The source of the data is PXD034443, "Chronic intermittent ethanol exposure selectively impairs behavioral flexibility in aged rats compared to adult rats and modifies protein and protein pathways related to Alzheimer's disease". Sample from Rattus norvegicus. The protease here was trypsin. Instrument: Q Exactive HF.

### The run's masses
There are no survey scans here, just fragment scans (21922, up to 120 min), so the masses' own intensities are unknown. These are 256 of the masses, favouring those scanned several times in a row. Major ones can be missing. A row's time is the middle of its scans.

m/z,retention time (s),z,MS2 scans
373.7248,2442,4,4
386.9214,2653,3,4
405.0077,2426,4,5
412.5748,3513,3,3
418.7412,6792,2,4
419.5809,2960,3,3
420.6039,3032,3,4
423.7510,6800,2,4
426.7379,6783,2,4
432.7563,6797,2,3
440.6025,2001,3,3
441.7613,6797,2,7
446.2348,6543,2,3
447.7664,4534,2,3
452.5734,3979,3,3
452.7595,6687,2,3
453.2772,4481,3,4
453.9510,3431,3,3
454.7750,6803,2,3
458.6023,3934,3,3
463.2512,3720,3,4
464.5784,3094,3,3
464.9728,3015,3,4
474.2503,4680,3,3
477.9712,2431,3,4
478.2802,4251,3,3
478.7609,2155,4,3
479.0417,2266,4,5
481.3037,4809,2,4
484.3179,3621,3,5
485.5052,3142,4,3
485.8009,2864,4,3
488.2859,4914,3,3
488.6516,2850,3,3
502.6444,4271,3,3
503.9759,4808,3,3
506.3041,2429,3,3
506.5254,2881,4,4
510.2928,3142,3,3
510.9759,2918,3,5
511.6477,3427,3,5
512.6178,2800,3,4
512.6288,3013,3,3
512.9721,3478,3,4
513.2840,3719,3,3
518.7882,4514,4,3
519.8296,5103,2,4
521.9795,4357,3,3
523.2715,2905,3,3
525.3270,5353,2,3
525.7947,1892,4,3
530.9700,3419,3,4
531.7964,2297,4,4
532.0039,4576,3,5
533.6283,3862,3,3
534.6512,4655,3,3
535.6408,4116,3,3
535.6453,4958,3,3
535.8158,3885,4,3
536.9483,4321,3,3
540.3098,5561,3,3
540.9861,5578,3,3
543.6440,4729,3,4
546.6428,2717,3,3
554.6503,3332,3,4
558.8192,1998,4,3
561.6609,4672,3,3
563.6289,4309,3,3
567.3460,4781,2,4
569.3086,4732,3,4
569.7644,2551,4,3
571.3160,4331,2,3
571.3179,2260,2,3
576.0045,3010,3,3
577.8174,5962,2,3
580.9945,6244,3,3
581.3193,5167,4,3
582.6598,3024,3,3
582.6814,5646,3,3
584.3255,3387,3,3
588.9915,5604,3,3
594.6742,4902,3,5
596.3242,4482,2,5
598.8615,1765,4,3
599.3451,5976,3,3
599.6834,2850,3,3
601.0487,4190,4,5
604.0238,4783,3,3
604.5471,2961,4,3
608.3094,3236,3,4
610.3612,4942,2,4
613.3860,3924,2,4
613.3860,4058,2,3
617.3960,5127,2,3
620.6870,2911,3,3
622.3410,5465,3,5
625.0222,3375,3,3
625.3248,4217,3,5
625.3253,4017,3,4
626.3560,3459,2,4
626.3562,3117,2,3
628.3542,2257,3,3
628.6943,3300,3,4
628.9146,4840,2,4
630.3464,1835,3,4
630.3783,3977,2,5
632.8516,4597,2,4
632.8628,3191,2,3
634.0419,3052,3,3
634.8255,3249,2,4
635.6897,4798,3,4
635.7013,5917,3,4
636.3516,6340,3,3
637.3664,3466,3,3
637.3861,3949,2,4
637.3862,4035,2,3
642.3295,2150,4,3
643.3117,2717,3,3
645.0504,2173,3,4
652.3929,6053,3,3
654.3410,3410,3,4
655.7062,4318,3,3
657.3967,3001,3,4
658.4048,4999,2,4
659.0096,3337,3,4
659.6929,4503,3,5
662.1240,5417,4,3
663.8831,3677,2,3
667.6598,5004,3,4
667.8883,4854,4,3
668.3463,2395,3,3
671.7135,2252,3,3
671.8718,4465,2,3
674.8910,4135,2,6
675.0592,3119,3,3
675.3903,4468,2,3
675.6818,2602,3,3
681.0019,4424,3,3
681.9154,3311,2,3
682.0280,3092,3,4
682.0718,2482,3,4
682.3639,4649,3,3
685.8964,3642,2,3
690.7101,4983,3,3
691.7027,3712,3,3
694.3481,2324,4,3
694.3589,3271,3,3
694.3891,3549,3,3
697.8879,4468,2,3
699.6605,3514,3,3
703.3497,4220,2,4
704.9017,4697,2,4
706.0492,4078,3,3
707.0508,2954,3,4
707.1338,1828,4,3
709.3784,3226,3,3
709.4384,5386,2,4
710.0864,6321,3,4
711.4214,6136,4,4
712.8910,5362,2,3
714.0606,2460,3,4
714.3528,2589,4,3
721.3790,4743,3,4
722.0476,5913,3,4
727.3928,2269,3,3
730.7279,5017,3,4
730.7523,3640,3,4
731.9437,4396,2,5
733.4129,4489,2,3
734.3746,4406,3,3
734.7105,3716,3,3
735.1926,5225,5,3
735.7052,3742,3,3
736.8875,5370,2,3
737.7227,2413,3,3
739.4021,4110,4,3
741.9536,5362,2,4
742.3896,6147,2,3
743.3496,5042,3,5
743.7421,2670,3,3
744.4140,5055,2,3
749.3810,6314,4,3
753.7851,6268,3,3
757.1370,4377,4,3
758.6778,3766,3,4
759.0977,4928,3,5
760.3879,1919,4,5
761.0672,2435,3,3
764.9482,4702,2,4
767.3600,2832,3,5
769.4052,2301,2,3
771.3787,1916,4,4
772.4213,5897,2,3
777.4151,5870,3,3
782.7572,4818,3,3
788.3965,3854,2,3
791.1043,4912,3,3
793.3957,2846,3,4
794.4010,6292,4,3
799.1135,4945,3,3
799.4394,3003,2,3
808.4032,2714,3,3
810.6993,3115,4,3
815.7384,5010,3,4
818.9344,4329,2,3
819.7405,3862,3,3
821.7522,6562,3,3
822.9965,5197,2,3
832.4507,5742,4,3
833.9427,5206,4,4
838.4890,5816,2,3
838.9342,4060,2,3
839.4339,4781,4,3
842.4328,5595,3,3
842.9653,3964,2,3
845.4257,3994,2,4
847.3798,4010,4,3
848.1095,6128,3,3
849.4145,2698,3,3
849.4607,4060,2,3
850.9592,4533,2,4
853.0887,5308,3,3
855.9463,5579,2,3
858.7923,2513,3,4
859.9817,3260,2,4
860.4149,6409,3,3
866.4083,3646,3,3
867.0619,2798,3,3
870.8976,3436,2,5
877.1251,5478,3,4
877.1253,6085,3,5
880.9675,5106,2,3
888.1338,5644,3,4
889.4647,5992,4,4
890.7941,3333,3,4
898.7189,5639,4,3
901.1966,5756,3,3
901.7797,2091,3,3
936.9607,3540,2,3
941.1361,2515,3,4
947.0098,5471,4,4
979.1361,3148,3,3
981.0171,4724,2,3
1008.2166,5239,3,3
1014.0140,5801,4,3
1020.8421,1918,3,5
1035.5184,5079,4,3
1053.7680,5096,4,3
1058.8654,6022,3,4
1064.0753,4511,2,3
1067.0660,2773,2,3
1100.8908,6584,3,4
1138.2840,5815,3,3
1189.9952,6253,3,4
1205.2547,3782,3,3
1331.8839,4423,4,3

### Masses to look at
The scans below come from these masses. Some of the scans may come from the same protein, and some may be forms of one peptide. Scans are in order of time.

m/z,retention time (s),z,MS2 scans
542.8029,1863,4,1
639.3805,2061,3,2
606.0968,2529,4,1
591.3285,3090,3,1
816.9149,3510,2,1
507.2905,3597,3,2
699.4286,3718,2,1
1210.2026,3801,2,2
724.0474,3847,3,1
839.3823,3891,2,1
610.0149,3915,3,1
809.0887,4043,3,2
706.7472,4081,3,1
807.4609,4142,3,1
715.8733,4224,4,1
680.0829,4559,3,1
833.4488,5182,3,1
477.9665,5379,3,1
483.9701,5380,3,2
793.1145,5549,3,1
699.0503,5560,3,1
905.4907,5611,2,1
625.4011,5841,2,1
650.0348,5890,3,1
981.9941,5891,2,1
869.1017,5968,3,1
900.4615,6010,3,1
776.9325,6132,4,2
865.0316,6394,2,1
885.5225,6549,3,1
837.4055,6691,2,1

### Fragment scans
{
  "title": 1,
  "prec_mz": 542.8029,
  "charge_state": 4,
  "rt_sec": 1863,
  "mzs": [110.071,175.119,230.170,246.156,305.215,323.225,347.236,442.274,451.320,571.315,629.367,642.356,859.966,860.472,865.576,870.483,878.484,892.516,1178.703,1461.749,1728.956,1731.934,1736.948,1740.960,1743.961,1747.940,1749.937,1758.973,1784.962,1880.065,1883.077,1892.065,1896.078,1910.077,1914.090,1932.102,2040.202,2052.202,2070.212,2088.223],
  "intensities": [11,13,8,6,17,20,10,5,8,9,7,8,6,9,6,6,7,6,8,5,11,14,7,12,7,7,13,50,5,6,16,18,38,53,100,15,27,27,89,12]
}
Ion assignments: 175.119 -> y1 | 246.156 -> y3^3 | 865.576 -> b3 | 1178.703 -> b6 | 892.516 -> y5-H3PO4 | 1896.078 -> b10-H3PO4 | 305.215 -> cleaved tag
Top candidate: [TMTpro]-AK[TMTpro]GPSES[Phospho]SK[TMTpro]ER, tentative; else [TMTpro]-AK[TMTpro]GPSESS[Phospho]K[TMTpro]ER, tentative
Protein: D-aminoacyl-tRNA deacylase (Dtd1, B0K014)

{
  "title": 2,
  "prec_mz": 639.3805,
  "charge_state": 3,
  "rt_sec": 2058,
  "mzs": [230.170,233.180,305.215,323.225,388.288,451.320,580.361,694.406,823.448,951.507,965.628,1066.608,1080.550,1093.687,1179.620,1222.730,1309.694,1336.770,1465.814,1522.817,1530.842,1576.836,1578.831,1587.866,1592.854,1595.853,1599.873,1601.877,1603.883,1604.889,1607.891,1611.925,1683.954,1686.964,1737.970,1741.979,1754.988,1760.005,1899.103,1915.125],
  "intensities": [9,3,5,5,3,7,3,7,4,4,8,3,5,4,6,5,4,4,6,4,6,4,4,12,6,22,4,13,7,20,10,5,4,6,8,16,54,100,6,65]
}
Ion assignments: 451.320 -> y1 | 580.361 -> y2 | 694.406 -> y3 | 823.448 -> y4 | 951.507 -> y5 | 1080.550 -> y6 | 1179.620 -> y7 | 965.628 -> b3 | 1093.687 -> b4 | 1222.730 -> b5 | 1336.770 -> b6 | 1465.814 -> b7 | 305.215 -> cleaved tag
Top candidate: [TMTpro]-K[TMTpro]VEQENEK[TMTpro], good
Protein: Rho-associated protein kinase 1 (Rock1, Q63644)

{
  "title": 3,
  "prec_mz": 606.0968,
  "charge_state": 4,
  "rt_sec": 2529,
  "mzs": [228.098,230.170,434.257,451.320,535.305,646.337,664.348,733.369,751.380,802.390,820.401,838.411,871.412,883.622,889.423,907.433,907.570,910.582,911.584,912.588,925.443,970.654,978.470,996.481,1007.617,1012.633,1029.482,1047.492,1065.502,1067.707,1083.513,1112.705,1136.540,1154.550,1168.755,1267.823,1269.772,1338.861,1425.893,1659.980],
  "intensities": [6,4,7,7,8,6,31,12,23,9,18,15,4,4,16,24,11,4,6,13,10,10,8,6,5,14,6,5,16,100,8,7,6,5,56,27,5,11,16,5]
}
Ion assignments: 451.320 -> y1 | 883.622 -> y2 | 970.654 -> y3 | 1067.707 -> y4 | 1168.755 -> y5 | 1267.823 -> y6 | 1338.861 -> y7 | 1425.893 -> y8 | 434.257 -> b1 | 535.305 -> b2 | 664.348 -> b3 | 751.380 -> b4 | 838.411 -> b5 | 925.443 -> b6 | 996.481 -> b7 | 1083.513 -> b8 | 1154.550 -> b9 | 646.337 -> b3-H2O | 733.369 -> b4-H2O | 820.401 -> b5-H2O | 907.433 -> b6-H2O | 978.470 -> b7-H2O | 1065.502 -> b8-H2O | 1136.540 -> b9-H2O
Top candidate: [TMTpro]-ETESSSASAVTPSK[TMTpro]K[TMTpro], firm
Protein: Ubiquitin carboxyl-terminal hydrolase (Usp14, Q5U2N2)

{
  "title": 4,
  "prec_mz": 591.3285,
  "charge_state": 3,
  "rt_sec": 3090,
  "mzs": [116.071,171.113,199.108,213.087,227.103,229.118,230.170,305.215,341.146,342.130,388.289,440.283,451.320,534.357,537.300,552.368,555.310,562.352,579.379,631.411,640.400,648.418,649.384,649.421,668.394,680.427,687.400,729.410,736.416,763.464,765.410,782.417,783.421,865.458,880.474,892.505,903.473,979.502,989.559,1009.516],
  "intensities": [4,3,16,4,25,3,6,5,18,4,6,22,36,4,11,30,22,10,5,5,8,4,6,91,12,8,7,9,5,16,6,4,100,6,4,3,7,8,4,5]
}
Ion assignments: 451.320 -> y1 | 552.368 -> y2 | 649.421 -> y3 | 763.464 -> y4 | 892.505 -> y5 | 989.559 -> y6 | 555.310 -> b2 | 668.394 -> b3 | 783.421 -> b4 | 880.474 -> b5 | 1009.516 -> b6 | 534.357 -> y2-H2O | 631.411 -> y3-H2O | 537.300 -> b2-H2O | 765.410 -> b4-H2O | 440.283 -> a1 | 640.400 -> a3 | 171.113 -> int. PT-CO | 199.108 -> int. PT | 213.087 -> int. DP | 227.103 -> int. PE | 229.118 -> int. LD | 341.146 -> int. PEN | 342.130 -> int. DPE | 305.215 -> cleaved tag
Top candidate: [TMTpro]-YSLDPENPTK[TMTpro], firm
Protein: Large ribosomal subunit protein uL22 (Rpl17, P24049)

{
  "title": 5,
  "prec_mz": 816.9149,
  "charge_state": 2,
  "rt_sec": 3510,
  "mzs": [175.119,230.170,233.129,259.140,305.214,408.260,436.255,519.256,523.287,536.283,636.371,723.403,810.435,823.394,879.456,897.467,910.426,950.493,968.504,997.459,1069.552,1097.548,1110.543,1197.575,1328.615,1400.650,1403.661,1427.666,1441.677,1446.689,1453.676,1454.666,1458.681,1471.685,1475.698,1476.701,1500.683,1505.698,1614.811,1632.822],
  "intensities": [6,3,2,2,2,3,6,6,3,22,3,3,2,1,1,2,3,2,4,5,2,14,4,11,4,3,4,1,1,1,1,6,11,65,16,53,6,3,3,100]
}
Ion assignments: 175.119 -> y1 | 536.283 -> y4 | 823.394 -> y7 | 910.426 -> y8 | 997.459 -> y9 | 1110.543 -> y10 | 1197.575 -> y11 | 436.255 -> b1 | 523.287 -> b2 | 636.371 -> b3 | 723.403 -> b4 | 810.435 -> b5 | 897.467 -> b6 | 968.504 -> b7 | 1097.548 -> b8 | 259.140 -> y2-NH3 | 519.256 -> y4-NH3 | 879.456 -> b6-H2O | 950.493 -> b7-H2O | 408.260 -> a1 | 1069.552 -> a8 | 1632.822 -> prec | 305.214 -> cleaved tag
Top candidate: [TMTpro]-MSLSSSAEPYTR, firm
Protein: Wolframin ER transmembrane glycoprotein (Wfs1, E9PT53)

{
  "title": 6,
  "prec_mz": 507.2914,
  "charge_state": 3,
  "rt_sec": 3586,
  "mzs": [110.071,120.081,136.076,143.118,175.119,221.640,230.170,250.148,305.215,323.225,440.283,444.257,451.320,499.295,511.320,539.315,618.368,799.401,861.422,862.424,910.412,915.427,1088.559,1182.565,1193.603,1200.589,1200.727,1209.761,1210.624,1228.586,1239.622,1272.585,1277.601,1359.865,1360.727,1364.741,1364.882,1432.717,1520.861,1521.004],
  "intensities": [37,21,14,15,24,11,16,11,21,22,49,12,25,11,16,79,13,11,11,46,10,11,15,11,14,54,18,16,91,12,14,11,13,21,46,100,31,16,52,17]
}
Ion assignments: none
Top candidate: unidentified

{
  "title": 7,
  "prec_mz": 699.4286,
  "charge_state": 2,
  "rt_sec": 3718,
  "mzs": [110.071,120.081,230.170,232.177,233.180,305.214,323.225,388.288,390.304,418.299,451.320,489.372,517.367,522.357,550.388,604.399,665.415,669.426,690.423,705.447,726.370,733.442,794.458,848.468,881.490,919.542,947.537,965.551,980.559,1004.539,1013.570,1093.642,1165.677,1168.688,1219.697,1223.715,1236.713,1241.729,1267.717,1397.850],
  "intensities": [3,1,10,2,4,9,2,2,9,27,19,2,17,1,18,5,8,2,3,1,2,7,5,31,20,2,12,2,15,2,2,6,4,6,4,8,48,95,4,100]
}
Ion assignments: 451.320 -> y1 | 550.388 -> y2 | 665.415 -> y3 | 794.458 -> y4 | 881.490 -> y5 | 980.559 -> y6 | 418.299 -> b1 | 517.367 -> b2 | 604.399 -> b3 | 733.442 -> b4 | 848.468 -> b5 | 947.537 -> b6 | 390.304 -> a1 | 489.372 -> a2 | 705.447 -> a4 | 919.542 -> a6 | 690.423 -> prec-H2O^2 | 1397.850 -> prec | 305.214 -> cleaved tag
Top candidate: [TMTpro]-LVSEDVK[TMTpro], firm
Protein: Sortilin-related receptor (Sorl1, P0DSP1)

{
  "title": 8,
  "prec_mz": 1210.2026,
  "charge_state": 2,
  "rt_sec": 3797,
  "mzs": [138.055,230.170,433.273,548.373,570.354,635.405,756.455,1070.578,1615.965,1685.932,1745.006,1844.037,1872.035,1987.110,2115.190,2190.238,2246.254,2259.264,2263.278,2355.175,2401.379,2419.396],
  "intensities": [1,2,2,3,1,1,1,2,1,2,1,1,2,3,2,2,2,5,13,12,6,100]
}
Ion assignments: 548.373 -> y2 | 635.405 -> y3 | 1070.578 -> y7 | 1615.965 -> y9 | 1745.006 -> y10 | 433.273 -> b1 | 1685.932 -> b9 | 1872.035 -> b11 | 1844.037 -> a11 | 2419.396 -> prec
Top candidate: [TMTpro]-QIEELK[TMTpro]GQEVSPK[TMTpro] + a sodium ion in place of a proton (+21.982 Da) (site open), tentative
Protein: Ubiquitin carboxyl-terminal hydrolase isozyme L1 (Uchl1, Q00981), if the peptide is right

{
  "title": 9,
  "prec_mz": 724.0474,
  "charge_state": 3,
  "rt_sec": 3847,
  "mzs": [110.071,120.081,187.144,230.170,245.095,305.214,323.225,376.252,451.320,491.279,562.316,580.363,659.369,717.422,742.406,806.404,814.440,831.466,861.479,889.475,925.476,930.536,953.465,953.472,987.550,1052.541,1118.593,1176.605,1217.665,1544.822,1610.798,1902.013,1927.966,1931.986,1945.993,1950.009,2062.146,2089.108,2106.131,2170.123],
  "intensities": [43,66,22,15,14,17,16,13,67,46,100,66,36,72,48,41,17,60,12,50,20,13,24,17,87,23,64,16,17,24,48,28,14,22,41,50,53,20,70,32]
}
Ion assignments: 451.320 -> y1 | 580.363 -> y2 | 717.422 -> y3 | 831.466 -> y4 | 930.536 -> y5 | 987.550 -> y6 | 1118.593 -> y7 | 1217.665 -> y8 | 376.252 -> b1 | 491.279 -> b2 | 562.316 -> b3 | 659.369 -> b4 | 806.404 -> b5 | 953.472 -> b6 | 1052.541 -> b7 | 814.440 -> y4-NH3 | 1544.822 -> y11-CH4SO | 742.406 -> b5-CH4SO | 889.475 -> b6-CH4SO | 1176.605 -> b9-CH4SO | 925.476 -> a6 | 2170.123 -> prec | 245.095 -> int. PM[Oxidation] | 110.071 -> Imm-H | 120.081 -> Imm-F | 305.214 -> cleaved tag
Top candidate: [TMTpro]-ADAPM[Oxidation]FVMGVNHEK[TMTpro], firm
Protein: Glyceraldehyde-3-phosphate dehydrogenase (Gapdh, P04797)

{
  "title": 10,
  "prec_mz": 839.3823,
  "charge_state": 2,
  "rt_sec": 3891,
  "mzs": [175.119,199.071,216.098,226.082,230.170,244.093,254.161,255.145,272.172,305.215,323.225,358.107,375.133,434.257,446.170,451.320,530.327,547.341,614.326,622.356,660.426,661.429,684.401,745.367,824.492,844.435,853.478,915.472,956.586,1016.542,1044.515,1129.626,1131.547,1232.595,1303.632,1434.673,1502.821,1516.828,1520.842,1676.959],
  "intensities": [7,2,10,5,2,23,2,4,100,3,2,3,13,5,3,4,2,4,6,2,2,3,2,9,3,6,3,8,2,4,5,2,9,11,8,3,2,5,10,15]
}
Ion assignments: 175.119 -> y1 | 272.172 -> y2 | 614.326 -> y6 | 745.367 -> y7 | 844.435 -> y8 | 915.472 -> y9 | 1044.515 -> y10 | 1131.547 -> y11 | 1232.595 -> y12 | 1303.632 -> y13 | 1434.673 -> y14 | 244.093 -> b2 | 375.133 -> b3 | 446.170 -> b4 | 254.161 -> y2-H2O | 255.145 -> y2-NH3 | 226.082 -> b2-H2O | 358.107 -> b3-NH3 | 216.098 -> a2
Top candidate: NEMATSEAVMGLGDPR, firm
Protein: Gamma-aminobutyric acid receptor subunit beta-2 (Gabrb2, P63138)

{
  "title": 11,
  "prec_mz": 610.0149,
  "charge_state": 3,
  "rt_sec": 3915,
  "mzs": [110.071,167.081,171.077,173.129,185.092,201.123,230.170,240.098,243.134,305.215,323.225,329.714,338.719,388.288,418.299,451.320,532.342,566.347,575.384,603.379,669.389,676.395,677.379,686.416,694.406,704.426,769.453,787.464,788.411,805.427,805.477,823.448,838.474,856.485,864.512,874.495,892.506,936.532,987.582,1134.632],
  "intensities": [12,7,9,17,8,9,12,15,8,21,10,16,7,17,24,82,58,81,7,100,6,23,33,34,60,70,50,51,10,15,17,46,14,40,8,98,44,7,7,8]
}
Ion assignments: 451.320 -> y1 | 566.347 -> y2 | 694.406 -> y3 | 823.448 -> y4 | 936.532 -> y5 | 418.299 -> b1 | 532.342 -> b2 | 603.379 -> b3 | 704.426 -> b4 | 805.477 -> b5 | 892.506 -> b6 | 1134.632 -> b8 | 676.395 -> y3-H2O | 677.379 -> y3-NH3 | 686.416 -> b4-H2O | 787.464 -> b5-H2O | 874.495 -> b6-H2O | 987.582 -> b7-H2O | 575.384 -> a3 | 864.512 -> a6 | 173.129 -> int. SL-CO | 201.123 -> int. SL | 243.134 -> int. LE | 305.215 -> cleaved tag
Top candidate: [TMTpro]-LNATTSLEQDK[TMTpro], firm
Protein: Wolframin ER transmembrane glycoprotein (Wfs1, E9PT53)

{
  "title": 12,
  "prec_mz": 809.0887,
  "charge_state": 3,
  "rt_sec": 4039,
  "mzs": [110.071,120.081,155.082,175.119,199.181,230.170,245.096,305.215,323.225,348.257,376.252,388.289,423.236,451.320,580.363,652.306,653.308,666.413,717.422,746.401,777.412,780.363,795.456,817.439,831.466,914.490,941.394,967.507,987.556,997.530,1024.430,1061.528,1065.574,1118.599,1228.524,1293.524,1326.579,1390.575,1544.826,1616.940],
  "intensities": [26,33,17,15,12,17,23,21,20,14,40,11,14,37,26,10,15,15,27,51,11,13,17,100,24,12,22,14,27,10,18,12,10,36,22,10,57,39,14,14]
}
Compared with scan 9, the neutral mass is about 255.12 Da heavier. Shared peaks include scan 9's b1, y1, y2, y3, y4, y6 and y7. Shifted by that mass: scan 9's b2 to 746.401 (b5 here), b3 to 817.439 (b6 here), b4 to 914.490 (b7 here), b5 to 1061.528 (b8 here).
Ion assignments: 451.320 -> y1 | 580.363 -> y2 | 717.422 -> y3 | 831.466 -> y4 | 987.556 -> y6 | 1118.599 -> y7 | 376.252 -> b1 | 746.401 -> b5 | 817.439 -> b6 | 914.490 -> b7 | 1061.528 -> b8 | 1544.826 -> y11-CH4SO | 997.530 -> b8-CH4SO | 348.257 -> a1 | 245.096 -> int. PM[Oxidation] | 110.071 -> Imm-H | 120.081 -> Imm-F | 305.215 -> cleaved tag
Top candidate: [TMTpro]-APSADAPM[Oxidation]FVMGVNHEK[TMTpro], firm
Protein: Glyceraldehyde-3-phosphate dehydrogenase (Gapdh, P04797)

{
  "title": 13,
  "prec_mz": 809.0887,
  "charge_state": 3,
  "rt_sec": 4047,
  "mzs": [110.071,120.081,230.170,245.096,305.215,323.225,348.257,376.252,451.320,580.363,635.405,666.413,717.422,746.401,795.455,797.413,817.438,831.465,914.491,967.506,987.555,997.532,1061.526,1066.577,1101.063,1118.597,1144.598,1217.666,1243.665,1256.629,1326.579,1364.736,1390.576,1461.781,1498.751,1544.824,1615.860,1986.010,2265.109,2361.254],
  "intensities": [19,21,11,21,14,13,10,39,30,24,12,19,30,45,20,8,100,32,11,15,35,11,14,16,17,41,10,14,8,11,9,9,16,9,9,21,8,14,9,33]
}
Same precursor as scan 12 and at about the same time. The peaks in common include that scan's b7, b8, y1, y2, y3, y4, y6 and y7.
Ion assignments: 451.320 -> y1 | 580.363 -> y2 | 717.422 -> y3 | 831.465 -> y4 | 987.555 -> y6 | 1118.597 -> y7 | 1217.666 -> y8 | 1364.736 -> y9 | 376.252 -> b1 | 746.401 -> b5 | 817.438 -> b6 | 914.491 -> b7 | 1061.526 -> b8 | 1544.824 -> y11-CH4SO | 1615.860 -> y12-CH4SO | 1986.010 -> y16-CH4SO | 997.532 -> b8-CH4SO | 1144.598 -> b9-CH4SO | 1243.665 -> b10-CH4SO | 348.257 -> a1 | 245.096 -> int. PM[Oxidation] | 110.071 -> Imm-H | 120.081 -> Imm-F | 305.215 -> cleaved tag
Top candidate: [TMTpro]-APSADAPM[Oxidation]FVMGVNHEK[TMTpro], firm
Protein: Glyceraldehyde-3-phosphate dehydrogenase (Gapdh, P04797)

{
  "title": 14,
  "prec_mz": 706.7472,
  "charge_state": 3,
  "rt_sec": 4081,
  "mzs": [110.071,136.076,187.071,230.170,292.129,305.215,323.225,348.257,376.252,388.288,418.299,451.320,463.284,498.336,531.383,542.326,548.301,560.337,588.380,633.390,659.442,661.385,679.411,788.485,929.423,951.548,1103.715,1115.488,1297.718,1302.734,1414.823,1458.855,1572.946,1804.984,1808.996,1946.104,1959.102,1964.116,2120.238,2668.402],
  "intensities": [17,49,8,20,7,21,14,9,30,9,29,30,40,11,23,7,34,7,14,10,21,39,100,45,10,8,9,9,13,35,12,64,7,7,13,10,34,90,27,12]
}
Ion assignments: none
Top candidate: unknown

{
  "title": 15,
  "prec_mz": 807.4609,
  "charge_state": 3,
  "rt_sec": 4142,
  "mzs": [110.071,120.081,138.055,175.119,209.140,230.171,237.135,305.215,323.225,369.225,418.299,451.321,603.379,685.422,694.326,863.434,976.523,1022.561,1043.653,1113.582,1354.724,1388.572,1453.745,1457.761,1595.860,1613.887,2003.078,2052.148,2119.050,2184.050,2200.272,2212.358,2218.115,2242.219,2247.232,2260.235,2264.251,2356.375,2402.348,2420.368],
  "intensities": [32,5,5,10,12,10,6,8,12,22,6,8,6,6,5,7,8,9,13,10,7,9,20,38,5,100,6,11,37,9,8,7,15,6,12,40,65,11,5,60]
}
Relative to scan 11, this peptide measures about 592.34 Da heavier. The peaks in common include scan 11's b1 and b3. Shifted by that mass: scan 11's y1 to 1043.653 (y6 here).
Ion assignments: 175.119 -> y1 | 369.225 -> y3 | 1043.653 -> y6 | 2003.078 -> y15 | 418.299 -> b1 | 603.379 -> b3 | 2052.148 -> b13 | 2420.368 -> prec | 305.215 -> cleaved tag
Top candidate: [TMTpro]-LNATTSLEQDK[TMTpro]IEPPR, good
Protein: Wolframin ER transmembrane glycoprotein (Wfs1, E9PT53)

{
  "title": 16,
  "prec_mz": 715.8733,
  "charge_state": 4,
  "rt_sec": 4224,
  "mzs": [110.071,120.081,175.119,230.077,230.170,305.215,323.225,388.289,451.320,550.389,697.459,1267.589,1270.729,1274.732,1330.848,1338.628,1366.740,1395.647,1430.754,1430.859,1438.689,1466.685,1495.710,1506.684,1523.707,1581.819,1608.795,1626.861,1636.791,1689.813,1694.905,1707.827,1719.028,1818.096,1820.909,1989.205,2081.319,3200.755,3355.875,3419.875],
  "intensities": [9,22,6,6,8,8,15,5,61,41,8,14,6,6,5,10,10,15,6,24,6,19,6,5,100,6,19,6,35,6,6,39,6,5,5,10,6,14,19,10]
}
Ion assignments: 451.320 -> y1 | 550.389 -> y2 | 697.459 -> y3 | 1267.589 -> b9 | 1338.628 -> b10 | 1395.647 -> b11 | 1466.685 -> b12 | 1523.707 -> b13 | 1636.791 -> b14 | 1707.827 -> b15 | 1820.909 -> b16 | 1506.684 -> b13-NH3 | 1689.813 -> b15-H2O | 1438.689 -> a12 | 1495.710 -> a13 | 1608.795 -> a14 | 230.077 -> int. ND | 110.071 -> Imm-H | 120.081 -> Imm-F | 305.215 -> cleaved tag
Top candidate: [TMTpro]-SNSHSSTFDAGAGIALNDNFVK[TMTpro], firm
Protein: Glyceraldehyde-3-phosphate dehydrogenase (Gapdh, P04797)

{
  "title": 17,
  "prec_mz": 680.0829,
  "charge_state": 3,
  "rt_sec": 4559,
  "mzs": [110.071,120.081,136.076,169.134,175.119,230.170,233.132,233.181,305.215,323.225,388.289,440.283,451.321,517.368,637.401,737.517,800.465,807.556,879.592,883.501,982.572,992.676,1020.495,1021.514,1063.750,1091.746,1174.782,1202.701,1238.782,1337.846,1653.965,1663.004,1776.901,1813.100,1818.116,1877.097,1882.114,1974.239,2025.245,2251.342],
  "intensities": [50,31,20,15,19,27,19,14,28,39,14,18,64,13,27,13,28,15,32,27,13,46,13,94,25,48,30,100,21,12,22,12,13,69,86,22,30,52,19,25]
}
Ion assignments: 451.321 -> y1 | 637.401 -> y2 | 800.465 -> y3 | 737.517 -> b1 | 879.592 -> b3 | 992.676 -> b4 | 1091.746 -> b5 | 1238.782 -> b6 | 883.501 -> y4-CH4SO | 982.572 -> y5-CH4SO | 1174.782 -> b6-CH4SO | 1337.846 -> b7-CH4SO | 1063.750 -> a5 | 136.076 -> Imm-Y | 305.215 -> cleaved tag
Top candidate: [TMTpro]-K[TMTpro]AALVM[Oxidation]YWK[TMTpro], firm
Protein: Wolframin ER transmembrane glycoprotein (Wfs1, E9PT53)

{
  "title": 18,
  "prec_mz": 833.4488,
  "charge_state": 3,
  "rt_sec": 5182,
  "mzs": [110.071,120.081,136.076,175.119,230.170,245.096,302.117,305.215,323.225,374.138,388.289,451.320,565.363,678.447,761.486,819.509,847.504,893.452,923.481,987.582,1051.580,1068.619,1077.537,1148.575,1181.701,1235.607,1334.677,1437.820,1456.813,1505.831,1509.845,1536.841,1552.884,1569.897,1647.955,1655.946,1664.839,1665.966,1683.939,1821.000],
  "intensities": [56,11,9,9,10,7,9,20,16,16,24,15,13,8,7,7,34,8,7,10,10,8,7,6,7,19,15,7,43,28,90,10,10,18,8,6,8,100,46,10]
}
Ion assignments: 451.320 -> y1 | 565.363 -> y2 | 678.447 -> y3 | 1051.580 -> y6 | 302.117 -> b2 | 847.504 -> b4 | 761.486 -> y4-CH4SO | 987.582 -> y6-CH4SO | 819.509 -> a4 | 305.215 -> cleaved tag
Top candidate: [Acetyl]-MQLK[TMTpro]PM[Oxidation]EINPEM[Oxidation]LNK[TMTpro], good
Protein: Ubiquitin carboxyl-terminal hydrolase isozyme L1 (Uchl1, Q00981)

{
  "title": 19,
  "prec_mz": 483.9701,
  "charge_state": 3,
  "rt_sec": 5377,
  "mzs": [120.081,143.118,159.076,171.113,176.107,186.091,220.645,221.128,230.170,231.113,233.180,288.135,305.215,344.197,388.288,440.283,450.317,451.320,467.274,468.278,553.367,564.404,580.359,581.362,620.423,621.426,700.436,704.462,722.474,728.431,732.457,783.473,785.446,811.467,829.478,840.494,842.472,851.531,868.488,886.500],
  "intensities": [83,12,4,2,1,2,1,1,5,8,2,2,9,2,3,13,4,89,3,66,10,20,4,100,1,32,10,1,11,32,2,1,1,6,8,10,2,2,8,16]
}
Ion assignments: 451.320 -> y1 | 564.404 -> y2 | 621.426 -> y3 | 722.474 -> y4 | 468.278 -> b1 | 581.362 -> b2 | 728.431 -> b3 | 829.478 -> b4 | 886.500 -> b5 | 704.462 -> y4-H2O | 851.531 -> y5-H2O | 811.467 -> b4-H2O | 868.488 -> b5-H2O | 440.283 -> a1 | 553.367 -> a2 | 700.436 -> a3 | 143.118 -> int. GL-CO | 159.076 -> int. TG | 171.113 -> int. GL | 120.081 -> Imm-F | 305.215 -> cleaved tag
Top candidate: [TMTpro]-YLFTGLK[TMTpro], firm
Protein: Ubiquitin carboxyl-terminal hydrolase (Usp14, Q5U2N2)

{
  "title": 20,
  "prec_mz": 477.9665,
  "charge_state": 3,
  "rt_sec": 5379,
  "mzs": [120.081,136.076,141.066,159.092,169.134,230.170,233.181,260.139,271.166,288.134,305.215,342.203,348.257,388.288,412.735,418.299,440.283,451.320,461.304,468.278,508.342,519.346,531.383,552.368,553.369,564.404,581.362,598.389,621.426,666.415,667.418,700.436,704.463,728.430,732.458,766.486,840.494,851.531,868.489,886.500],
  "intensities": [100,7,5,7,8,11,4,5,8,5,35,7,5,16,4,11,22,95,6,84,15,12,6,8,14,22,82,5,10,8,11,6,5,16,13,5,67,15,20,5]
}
Against scan 19, the neutral mass is about 18.01 Da lighter. Recurring here: scan 19's b1, b2, b3, y1, y2 and y3. Shifted by that mass: that scan's b5 to 868.489, y4 to 704.463.
Ion assignments: 451.320 -> y1 | 564.404 -> y2 | 621.426 -> y3 | 704.463 -> y4 | 851.531 -> y5 | 468.278 -> b1 | 581.362 -> b2 | 728.430 -> b3 | 868.489 -> b5 | 440.283 -> a1 | 553.369 -> a2 | 700.436 -> a3 | 840.494 -> a5 | 141.066 -> int. T[Dehydrated]G | 288.134 -> int. FT[Dehydrated]G | 120.081 -> Imm-F | 136.076 -> Imm-Y | 305.215 -> cleaved tag
Top candidate: [TMTpro]-YLFT[Dehydrated]GLK[TMTpro], good
Protein: Ubiquitin carboxyl-terminal hydrolase (Usp14, Q5U2N2)

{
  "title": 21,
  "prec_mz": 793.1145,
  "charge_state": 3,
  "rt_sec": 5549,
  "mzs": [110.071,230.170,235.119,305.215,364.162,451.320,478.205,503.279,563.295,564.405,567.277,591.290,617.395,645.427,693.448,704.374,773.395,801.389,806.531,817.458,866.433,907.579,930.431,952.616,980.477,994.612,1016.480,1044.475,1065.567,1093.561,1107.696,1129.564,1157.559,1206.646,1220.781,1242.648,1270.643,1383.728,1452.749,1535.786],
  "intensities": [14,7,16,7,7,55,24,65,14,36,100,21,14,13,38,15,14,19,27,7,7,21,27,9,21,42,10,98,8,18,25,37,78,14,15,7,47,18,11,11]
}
Ion assignments: 451.320 -> y1 | 564.405 -> y2 | 693.448 -> y3 | 806.531 -> y4 | 907.579 -> y5 | 994.612 -> y6 | 1107.696 -> y7 | 1220.781 -> y8 | 567.277 -> b2 | 801.389 -> b4 | 930.431 -> b5 | 1044.475 -> b6 | 1157.559 -> b7 | 1270.643 -> b8 | 1383.728 -> b9 | 503.279 -> b2-CH4SO | 866.433 -> b5-CH4SO | 980.477 -> b6-CH4SO | 1093.561 -> b7-CH4SO | 1206.646 -> b8-CH4SO | 1452.749 -> b10-H2O | 773.395 -> a4 | 1016.480 -> a6 | 1129.564 -> a7 | 1242.648 -> a8 | 235.119 -> int. PH | 364.162 -> int. PHE | 478.205 -> int. PHEN | 591.290 -> int. PHENI | 704.374 -> int. PHENIL | 110.071 -> Imm-H | 305.215 -> cleaved tag
Top candidate: [TMTpro]-M[Oxidation]DPHENILLSTLEIK[TMTpro], firm
Protein: Gamma-aminobutyric acid receptor subunit beta-2 (Gabrb2, P63138)

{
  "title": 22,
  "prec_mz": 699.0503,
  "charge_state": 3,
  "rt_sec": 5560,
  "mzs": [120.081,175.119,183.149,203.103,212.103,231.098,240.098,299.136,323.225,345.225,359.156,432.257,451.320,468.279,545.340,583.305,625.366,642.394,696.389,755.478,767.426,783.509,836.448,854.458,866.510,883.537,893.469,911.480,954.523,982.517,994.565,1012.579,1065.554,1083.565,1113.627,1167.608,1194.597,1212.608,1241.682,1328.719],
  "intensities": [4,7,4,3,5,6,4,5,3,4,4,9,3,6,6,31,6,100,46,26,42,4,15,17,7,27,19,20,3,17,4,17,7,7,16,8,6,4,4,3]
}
Ion assignments: 175.119 -> y1 | 345.225 -> y3 | 432.257 -> y4 | 545.340 -> y5 | 642.394 -> y6 | 755.478 -> y7 | 883.537 -> y8 | 1012.579 -> y9 | 1113.627 -> y10 | 1241.682 -> y12 | 1328.719 -> y13 | 468.279 -> b1 | 583.305 -> b2 | 696.389 -> b3 | 767.426 -> b4 | 854.458 -> b5 | 911.480 -> b6 | 982.517 -> b7 | 1083.565 -> b8 | 1212.608 -> b9 | 625.366 -> y6-NH3 | 866.510 -> y8-NH3 | 994.565 -> y9-H2O | 836.448 -> b5-H2O | 893.469 -> b6-H2O | 1065.554 -> b8-H2O | 1194.597 -> b9-H2O | 954.523 -> a7 | 203.103 -> int. TE-CO | 231.098 -> int. TE | 359.156 -> int. TEQ
Top candidate: [TMTpro]-YDLASGATEQLPLSGLR, firm
Protein: Sortilin-related receptor (Sorl1, P0DSP1)

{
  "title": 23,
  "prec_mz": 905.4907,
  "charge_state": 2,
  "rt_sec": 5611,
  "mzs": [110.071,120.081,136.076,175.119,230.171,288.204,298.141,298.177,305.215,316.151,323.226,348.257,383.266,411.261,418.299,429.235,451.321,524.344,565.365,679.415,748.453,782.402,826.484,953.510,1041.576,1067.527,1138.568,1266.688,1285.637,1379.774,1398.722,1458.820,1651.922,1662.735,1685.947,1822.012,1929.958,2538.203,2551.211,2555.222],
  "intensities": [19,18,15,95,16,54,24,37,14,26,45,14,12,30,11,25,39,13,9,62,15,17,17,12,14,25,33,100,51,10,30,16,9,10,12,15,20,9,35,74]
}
Ion assignments: 451.321 -> y1 | 565.365 -> y2 | 953.510 -> y5 | 298.177 -> b3 | 411.261 -> b4 | 524.344 -> b5 | 383.266 -> a4 | 120.081 -> Imm-F | 305.215 -> cleaved tag
Top candidate: SPLIIFADC[Carbamidomethyl]DLNK[TMTpro], good
Protein: Cytosolic 10-formyltetrahydrofolate dehydrogenase (Aldh1l1, P28037)

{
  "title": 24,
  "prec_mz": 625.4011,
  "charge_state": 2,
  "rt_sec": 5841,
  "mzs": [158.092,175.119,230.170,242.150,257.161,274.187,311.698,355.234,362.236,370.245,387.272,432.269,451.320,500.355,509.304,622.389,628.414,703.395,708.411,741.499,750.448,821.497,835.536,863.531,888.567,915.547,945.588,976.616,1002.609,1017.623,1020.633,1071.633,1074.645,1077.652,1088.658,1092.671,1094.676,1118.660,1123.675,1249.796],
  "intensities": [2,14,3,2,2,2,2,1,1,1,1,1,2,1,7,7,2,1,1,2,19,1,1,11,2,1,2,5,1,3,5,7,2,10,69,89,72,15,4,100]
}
Ion assignments: 175.119 -> y1 | 274.187 -> y2 | 387.272 -> y3 | 500.355 -> y4 | 628.414 -> y5 | 741.499 -> y6 | 888.567 -> y7 | 362.236 -> b1 | 509.304 -> b2 | 622.389 -> b3 | 750.448 -> b4 | 863.531 -> b5 | 976.616 -> b6 | 158.092 -> y1-NH3 | 257.161 -> y2-NH3 | 370.245 -> y3-NH3 | 835.536 -> a5 | 1249.796 -> prec
Top candidate: [TMTpro]-GFIQLLVR, firm
Protein: Cytosolic 10-formyltetrahydrofolate dehydrogenase (Aldh1l1, P28037)

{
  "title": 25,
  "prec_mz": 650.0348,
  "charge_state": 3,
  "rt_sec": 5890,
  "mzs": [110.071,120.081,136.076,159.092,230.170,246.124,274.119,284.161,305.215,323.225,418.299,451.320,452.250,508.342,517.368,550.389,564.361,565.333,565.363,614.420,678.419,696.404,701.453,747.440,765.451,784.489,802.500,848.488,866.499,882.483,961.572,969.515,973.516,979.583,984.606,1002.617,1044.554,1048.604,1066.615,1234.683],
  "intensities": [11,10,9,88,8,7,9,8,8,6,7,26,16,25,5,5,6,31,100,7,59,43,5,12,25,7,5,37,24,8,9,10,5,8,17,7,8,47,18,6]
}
Ion assignments: 451.320 -> y1 | 508.342 -> y2 | 565.363 -> y3 | 696.404 -> y4 | 882.483 -> y5 | 969.515 -> y6 | 452.250 -> b1 | 565.333 -> b2 | 678.419 -> b3 | 765.451 -> b4 | 866.499 -> b5 | 979.583 -> b6 | 1066.615 -> b7 | 614.420 -> b3-CH4SO | 701.453 -> b4-CH4SO | 747.440 -> b4-H2O | 802.500 -> b5-CH4SO | 848.488 -> b5-H2O | 961.572 -> b6-H2O | 1002.617 -> b7-CH4SO | 1048.604 -> b7-H2O | 1234.683 -> b8-H2O | 246.124 -> int. SW-CO | 274.119 -> int. SW | 159.092 -> Imm-W | 305.215 -> cleaved tag
Top candidate: [TMTpro]-M[Oxidation]ILSTISWMGGK[TMTpro], firm
Protein: Cell cycle control protein (Tmem30a, A0A0G2JXG3)

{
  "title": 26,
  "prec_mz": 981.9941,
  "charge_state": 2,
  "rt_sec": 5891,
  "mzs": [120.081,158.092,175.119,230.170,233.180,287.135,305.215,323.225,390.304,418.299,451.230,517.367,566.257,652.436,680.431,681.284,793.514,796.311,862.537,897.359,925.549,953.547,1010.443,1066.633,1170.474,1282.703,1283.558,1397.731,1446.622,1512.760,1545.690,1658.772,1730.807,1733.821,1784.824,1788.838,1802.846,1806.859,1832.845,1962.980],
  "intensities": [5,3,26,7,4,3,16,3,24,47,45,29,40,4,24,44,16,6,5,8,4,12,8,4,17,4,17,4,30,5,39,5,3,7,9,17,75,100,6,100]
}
Ion assignments: 175.119 -> y1 | 451.230 -> y3 | 566.257 -> y4 | 681.284 -> y5 | 796.311 -> y6 | 897.359 -> y7 | 1010.443 -> y8 | 1170.474 -> y9 | 1283.558 -> y10 | 1446.622 -> y11 | 1545.690 -> y12 | 418.299 -> b1 | 517.367 -> b2 | 680.431 -> b3 | 793.514 -> b4 | 953.547 -> b5 | 1066.633 -> b6 | 1282.703 -> b8 | 1397.731 -> b9 | 1512.760 -> b10 | 158.092 -> y1-NH3 | 287.135 -> y2-NH3 | 390.304 -> a1 | 652.436 -> a3 | 925.549 -> a5 | 1962.980 -> prec | 120.081 -> Imm-F | 305.215 -> cleaved tag
Top candidate: [TMTpro]-IVYLC[Carbamidomethyl]ITDDDFER, firm
Protein: Vesicle-associated membrane protein 7 (Vamp7, Q9JHW5)

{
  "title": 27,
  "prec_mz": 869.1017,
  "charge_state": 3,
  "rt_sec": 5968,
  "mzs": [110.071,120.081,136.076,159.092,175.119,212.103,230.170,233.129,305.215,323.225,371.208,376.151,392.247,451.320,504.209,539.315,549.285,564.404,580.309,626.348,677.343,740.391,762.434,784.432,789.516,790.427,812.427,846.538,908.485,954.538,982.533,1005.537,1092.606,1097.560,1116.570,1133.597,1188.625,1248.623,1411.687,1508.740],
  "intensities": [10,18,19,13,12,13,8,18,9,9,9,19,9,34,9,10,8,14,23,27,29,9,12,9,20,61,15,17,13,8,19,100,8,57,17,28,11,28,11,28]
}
Ion assignments: 175.119 -> y1 | 580.309 -> y4 | 908.485 -> y7 | 1005.537 -> y8 | 1133.597 -> y9 | 1248.623 -> y10 | 1411.687 -> y11 | 1508.740 -> y12 | 392.247 -> b1 | 539.315 -> b2 | 626.348 -> b3 | 812.427 -> b4 | 982.533 -> b6 | 1097.560 -> b7 | 1116.570 -> y9-NH3 | 784.432 -> a4 | 954.538 -> a6 | 212.103 -> int. PN | 376.151 -> int. DPY | 504.209 -> int. PYDQ | 120.081 -> Imm-F | 136.076 -> Imm-Y | 159.092 -> Imm-W | 305.215 -> cleaved tag
Top candidate: [TMTpro]-SFSWGIDPYDQPNTIYIER, firm
Protein: Sortilin-related receptor (Sorl1, P0DSP1)

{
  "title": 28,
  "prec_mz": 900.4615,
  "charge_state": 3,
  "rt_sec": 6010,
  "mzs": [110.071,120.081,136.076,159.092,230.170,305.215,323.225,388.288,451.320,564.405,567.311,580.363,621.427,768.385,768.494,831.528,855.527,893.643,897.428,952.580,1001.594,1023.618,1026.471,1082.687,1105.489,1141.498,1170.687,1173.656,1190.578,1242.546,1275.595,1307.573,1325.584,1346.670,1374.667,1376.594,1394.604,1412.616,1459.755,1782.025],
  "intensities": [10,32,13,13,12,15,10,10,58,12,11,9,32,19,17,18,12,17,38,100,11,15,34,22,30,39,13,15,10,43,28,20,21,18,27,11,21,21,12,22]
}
Ion assignments: 451.320 -> y1 | 564.405 -> y2 | 621.427 -> y3 | 768.494 -> y4 | 855.527 -> y5 | 952.580 -> y6 | 1023.618 -> y7 | 1170.687 -> y8 | 567.311 -> b2 | 768.385 -> b4 | 897.428 -> b5 | 1026.471 -> b6 | 1141.498 -> b7 | 1242.546 -> b8 | 1325.584 -> b9-H2O | 1412.616 -> b10-H2O | 120.081 -> Imm-F | 305.215 -> cleaved tag
Top candidate: [TMTpro]-FDSNEEDTTSVFAPSFGLK[TMTpro], firm
Protein: DNA topoisomerase 2 (Top2b, A0A8I5Y7L4)

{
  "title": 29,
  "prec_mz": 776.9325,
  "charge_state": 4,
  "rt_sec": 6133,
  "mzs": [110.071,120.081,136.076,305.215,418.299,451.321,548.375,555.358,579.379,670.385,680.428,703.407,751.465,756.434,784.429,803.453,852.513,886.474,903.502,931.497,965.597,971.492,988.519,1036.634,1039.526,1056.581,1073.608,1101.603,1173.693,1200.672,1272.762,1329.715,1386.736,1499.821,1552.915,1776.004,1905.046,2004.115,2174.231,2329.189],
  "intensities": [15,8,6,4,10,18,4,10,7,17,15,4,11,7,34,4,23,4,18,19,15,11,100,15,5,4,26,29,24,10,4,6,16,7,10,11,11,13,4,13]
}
Ion assignments: 451.321 -> y1 | 579.379 -> y2 | 680.428 -> y3 | 751.465 -> y4 | 852.513 -> y5 | 965.597 -> y6 | 1036.634 -> y7 | 1173.693 -> y8 | 1272.762 -> y9 | 803.453 -> y12^2 | 1776.004 -> y14 | 1905.046 -> y15 | 2004.115 -> y16 | 2174.231 -> y18 | 418.299 -> b1 | 555.358 -> b2 | 670.385 -> b3 | 784.429 -> b4 | 931.497 -> b5 | 988.519 -> b6 | 1101.603 -> b7 | 1200.672 -> b8 | 1329.715 -> b9 | 1386.736 -> b10 | 1499.821 -> b11 | 971.492 -> b6-NH3 | 756.434 -> a4 | 903.502 -> a5 | 1073.608 -> a7 | 110.071 -> Imm-H | 120.081 -> Imm-F | 305.215 -> cleaved tag
Top candidate: [TMTpro]-IHDNFGIVEGLMTTVHAITATQK[TMTpro], firm
Protein: Glyceraldehyde-3-phosphate dehydrogenase (Gapdh, P04797)

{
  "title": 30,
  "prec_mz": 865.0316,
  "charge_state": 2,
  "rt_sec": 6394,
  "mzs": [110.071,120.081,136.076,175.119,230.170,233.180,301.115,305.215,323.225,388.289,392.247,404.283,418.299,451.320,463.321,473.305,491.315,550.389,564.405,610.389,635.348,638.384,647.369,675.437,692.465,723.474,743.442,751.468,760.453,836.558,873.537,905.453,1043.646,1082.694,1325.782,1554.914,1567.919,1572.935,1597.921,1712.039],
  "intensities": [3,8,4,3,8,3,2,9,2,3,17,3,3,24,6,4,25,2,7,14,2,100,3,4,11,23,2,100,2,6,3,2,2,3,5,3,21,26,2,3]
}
Ion assignments: 175.119 -> y1 | 743.442 -> y7 | 1082.694 -> y10 | 1325.782 -> y12 | 404.283 -> b1 | 647.369 -> b3 | 760.453 -> b4 | 873.537 -> b5 | 1043.646 -> b7 | 305.215 -> cleaved tag
Top candidate: [TMTpro]-VNELLLGILSPTR, good
Protein: Zyg-11 related, cell cycle regulator (Zer1, A0ABK0LLN4)

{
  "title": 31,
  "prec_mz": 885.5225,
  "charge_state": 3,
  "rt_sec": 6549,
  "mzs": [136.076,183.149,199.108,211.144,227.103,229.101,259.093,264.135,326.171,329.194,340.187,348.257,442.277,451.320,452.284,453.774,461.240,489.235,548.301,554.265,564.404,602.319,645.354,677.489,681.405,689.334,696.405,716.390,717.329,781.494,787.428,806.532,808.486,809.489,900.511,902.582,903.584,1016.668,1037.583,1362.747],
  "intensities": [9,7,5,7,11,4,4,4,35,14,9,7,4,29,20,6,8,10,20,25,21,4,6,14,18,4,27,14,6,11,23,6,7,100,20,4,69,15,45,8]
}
Ion assignments: 451.320 -> y1 | 564.404 -> y2 | 677.489 -> y3 | 806.532 -> y4 | 903.584 -> y5 | 1016.668 -> y6 | 452.284 -> b1 | 696.405 -> b3 | 809.489 -> b4 | 1037.583 -> b6 | 1362.747 -> b9 | 781.494 -> a4 | 183.149 -> int. IP-CO | 199.108 -> int. PE-CO | 211.144 -> int. IP | 227.103 -> int. PE | 229.101 -> int. PM | 326.171 -> int. PLD | 340.187 -> int. LPE | 489.235 -> int. PLDY | 554.265 -> int. PMPLD | 602.319 -> int. PLDYI | 717.329 -> int. PMPLDY | 136.076 -> Imm-Y
Top candidate: [TMTpro]-FPFIPMPLDYILPELLK[TMTpro], firm
Protein: Branched-chain alpha-ketoacid dehydrogenase kinase (Bckdk, Q00972)

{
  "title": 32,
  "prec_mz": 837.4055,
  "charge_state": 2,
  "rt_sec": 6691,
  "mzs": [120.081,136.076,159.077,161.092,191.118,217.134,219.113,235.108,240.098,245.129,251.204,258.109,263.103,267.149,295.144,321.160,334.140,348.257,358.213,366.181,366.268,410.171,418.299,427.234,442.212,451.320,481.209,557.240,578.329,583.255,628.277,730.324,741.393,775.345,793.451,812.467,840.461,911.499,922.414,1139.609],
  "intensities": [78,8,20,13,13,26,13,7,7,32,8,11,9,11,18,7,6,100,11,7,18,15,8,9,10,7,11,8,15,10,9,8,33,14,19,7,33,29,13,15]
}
Ion assignments: 161.092 -> y2 | 219.113 -> b2 | 366.181 -> b3 | 481.209 -> b4 | 628.277 -> b5 | 775.345 -> b6 | 922.414 -> b7 | 191.118 -> a2 | 334.140 -> int. AFD | 358.213 -> int. PFL | 410.171 -> int. FDF | 442.212 -> int. FFF | 557.240 -> int. FDFF | 120.081 -> Imm-F
Top candidate: FAFDFFFFPFLSAA, good
Protein: Wolframin ER transmembrane glycoprotein (Wfs1, E9PT53)

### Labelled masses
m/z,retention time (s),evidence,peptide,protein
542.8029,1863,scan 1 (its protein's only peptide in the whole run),[TMTpro]-AK[TMTpro]GPSES[Phospho]SK[TMTpro]ER (site uncertain),Dtd1 (rests on one peptide)
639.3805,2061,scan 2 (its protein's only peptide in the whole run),[TMTpro]-K[TMTpro]VEQENEK[TMTpro],Rock1 (rests on one peptide)
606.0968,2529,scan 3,[TMTpro]-ETESSSASAVTPSK[TMTpro]K[TMTpro],Usp14
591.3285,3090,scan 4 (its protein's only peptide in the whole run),[TMTpro]-YSLDPENPTK[TMTpro],Rpl17 (rests on one peptide)
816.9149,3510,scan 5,[TMTpro]-MSLSSSAEPYTR,Wfs1
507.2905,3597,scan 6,unknown,-
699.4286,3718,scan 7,[TMTpro]-LVSEDVK[TMTpro],Sorl1
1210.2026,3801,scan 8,[TMTpro]-QIEELK[TMTpro]GQEVSPK[TMTpro] with a sodium ion in place of a proton (+21.982 Da) (unlocalised) (only a guess),"Uchl1, if the peptide is right"
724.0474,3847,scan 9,[TMTpro]-ADAPM[Oxidation]FVMGVNHEK[TMTpro],Gapdh
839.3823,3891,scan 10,NEMATSEAVMGLGDPR,Gabrb2
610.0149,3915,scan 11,[TMTpro]-LNATTSLEQDK[TMTpro],Wfs1
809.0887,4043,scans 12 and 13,[TMTpro]-APSADAPM[Oxidation]FVMGVNHEK[TMTpro],Gapdh
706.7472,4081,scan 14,unknown,-
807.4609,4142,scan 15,[TMTpro]-LNATTSLEQDK[TMTpro]IEPPR,Wfs1
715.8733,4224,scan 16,[TMTpro]-SNSHSSTFDAGAGIALNDNFVK[TMTpro],Gapdh
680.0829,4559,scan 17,[TMTpro]-K[TMTpro]AALVM[Oxidation]YWK[TMTpro],Wfs1
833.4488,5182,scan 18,[Acetyl]-MQLK[TMTpro]PM[Oxidation]EINPEM[Oxidation]LNK[TMTpro],Uchl1
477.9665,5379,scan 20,[TMTpro]-YLFT[Dehydrated]GLK[TMTpro],Usp14
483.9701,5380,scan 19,[TMTpro]-YLFTGLK[TMTpro],Usp14
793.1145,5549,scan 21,[TMTpro]-M[Oxidation]DPHENILLSTLEIK[TMTpro],Gabrb2
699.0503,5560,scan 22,[TMTpro]-YDLASGATEQLPLSGLR,Sorl1
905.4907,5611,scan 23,SPLIIFADC[Carbamidomethyl]DLNK[TMTpro],Aldh1l1
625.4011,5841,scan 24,[TMTpro]-GFIQLLVR,Aldh1l1
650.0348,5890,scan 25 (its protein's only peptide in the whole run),[TMTpro]-M[Oxidation]ILSTISWMGGK[TMTpro],Tmem30a (rests on one peptide)
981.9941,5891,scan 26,[TMTpro]-IVYLC[Carbamidomethyl]ITDDDFER,Vamp7
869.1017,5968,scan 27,[TMTpro]-SFSWGIDPYDQPNTIYIER,Sorl1
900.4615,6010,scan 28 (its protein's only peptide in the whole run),[TMTpro]-FDSNEEDTTSVFAPSFGLK[TMTpro],Top2b (rests on one peptide)
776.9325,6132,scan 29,[TMTpro]-IHDNFGIVEGLMTTVHAITATQK[TMTpro],Gapdh
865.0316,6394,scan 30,[TMTpro]-VNELLLGILSPTR,Zer1
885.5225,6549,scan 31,[TMTpro]-FPFIPMPLDYILPELLK[TMTpro],Bckdk
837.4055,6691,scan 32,FAFDFFFFPFLSAA,Wfs1

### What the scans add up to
- Scans 3, 19 and 20: 2 peptides of Ubiquitin carboxyl-terminal hydrolase (Usp14, Q5U2N2). These scans cover residues 225-239 and 285-291 of its 493 residues.
- Scans 5, 11, 15, 17 and 32: 5 peptides of Wolframin ER transmembrane glycoprotein (Wfs1, E9PT53). These scans cover residues 80-95, 232-240, 500-511 and 930-943 of its 943 residues.
- Scans 7, 22 and 27: 3 peptides of Sortilin-related receptor (Sorl1, P0DSP1). These scans cover residues 250-268, 772-788 and 915-921 of its 2215 residues.
- Scans 9, 12, 13, 16 and 29: 4 peptides of Glyceraldehyde-3-phosphate dehydrogenase (Gapdh, P04797). These scans cover residues 121-137, 162-184 and 286-307 of its 333 residues.
- Scans 10 and 21: 2 peptides of Gamma-aminobutyric acid receptor subunit beta-2 (Gabrb2, P63138). These scans cover residues 360-390 of its 474 residues.
- Scans 23 and 24: 2 peptides of Cytosolic 10-formyltetrahydrofolate dehydrogenase (Aldh1l1, P28037). These scans cover residues 386-393 and 678-690 of its 902 residues.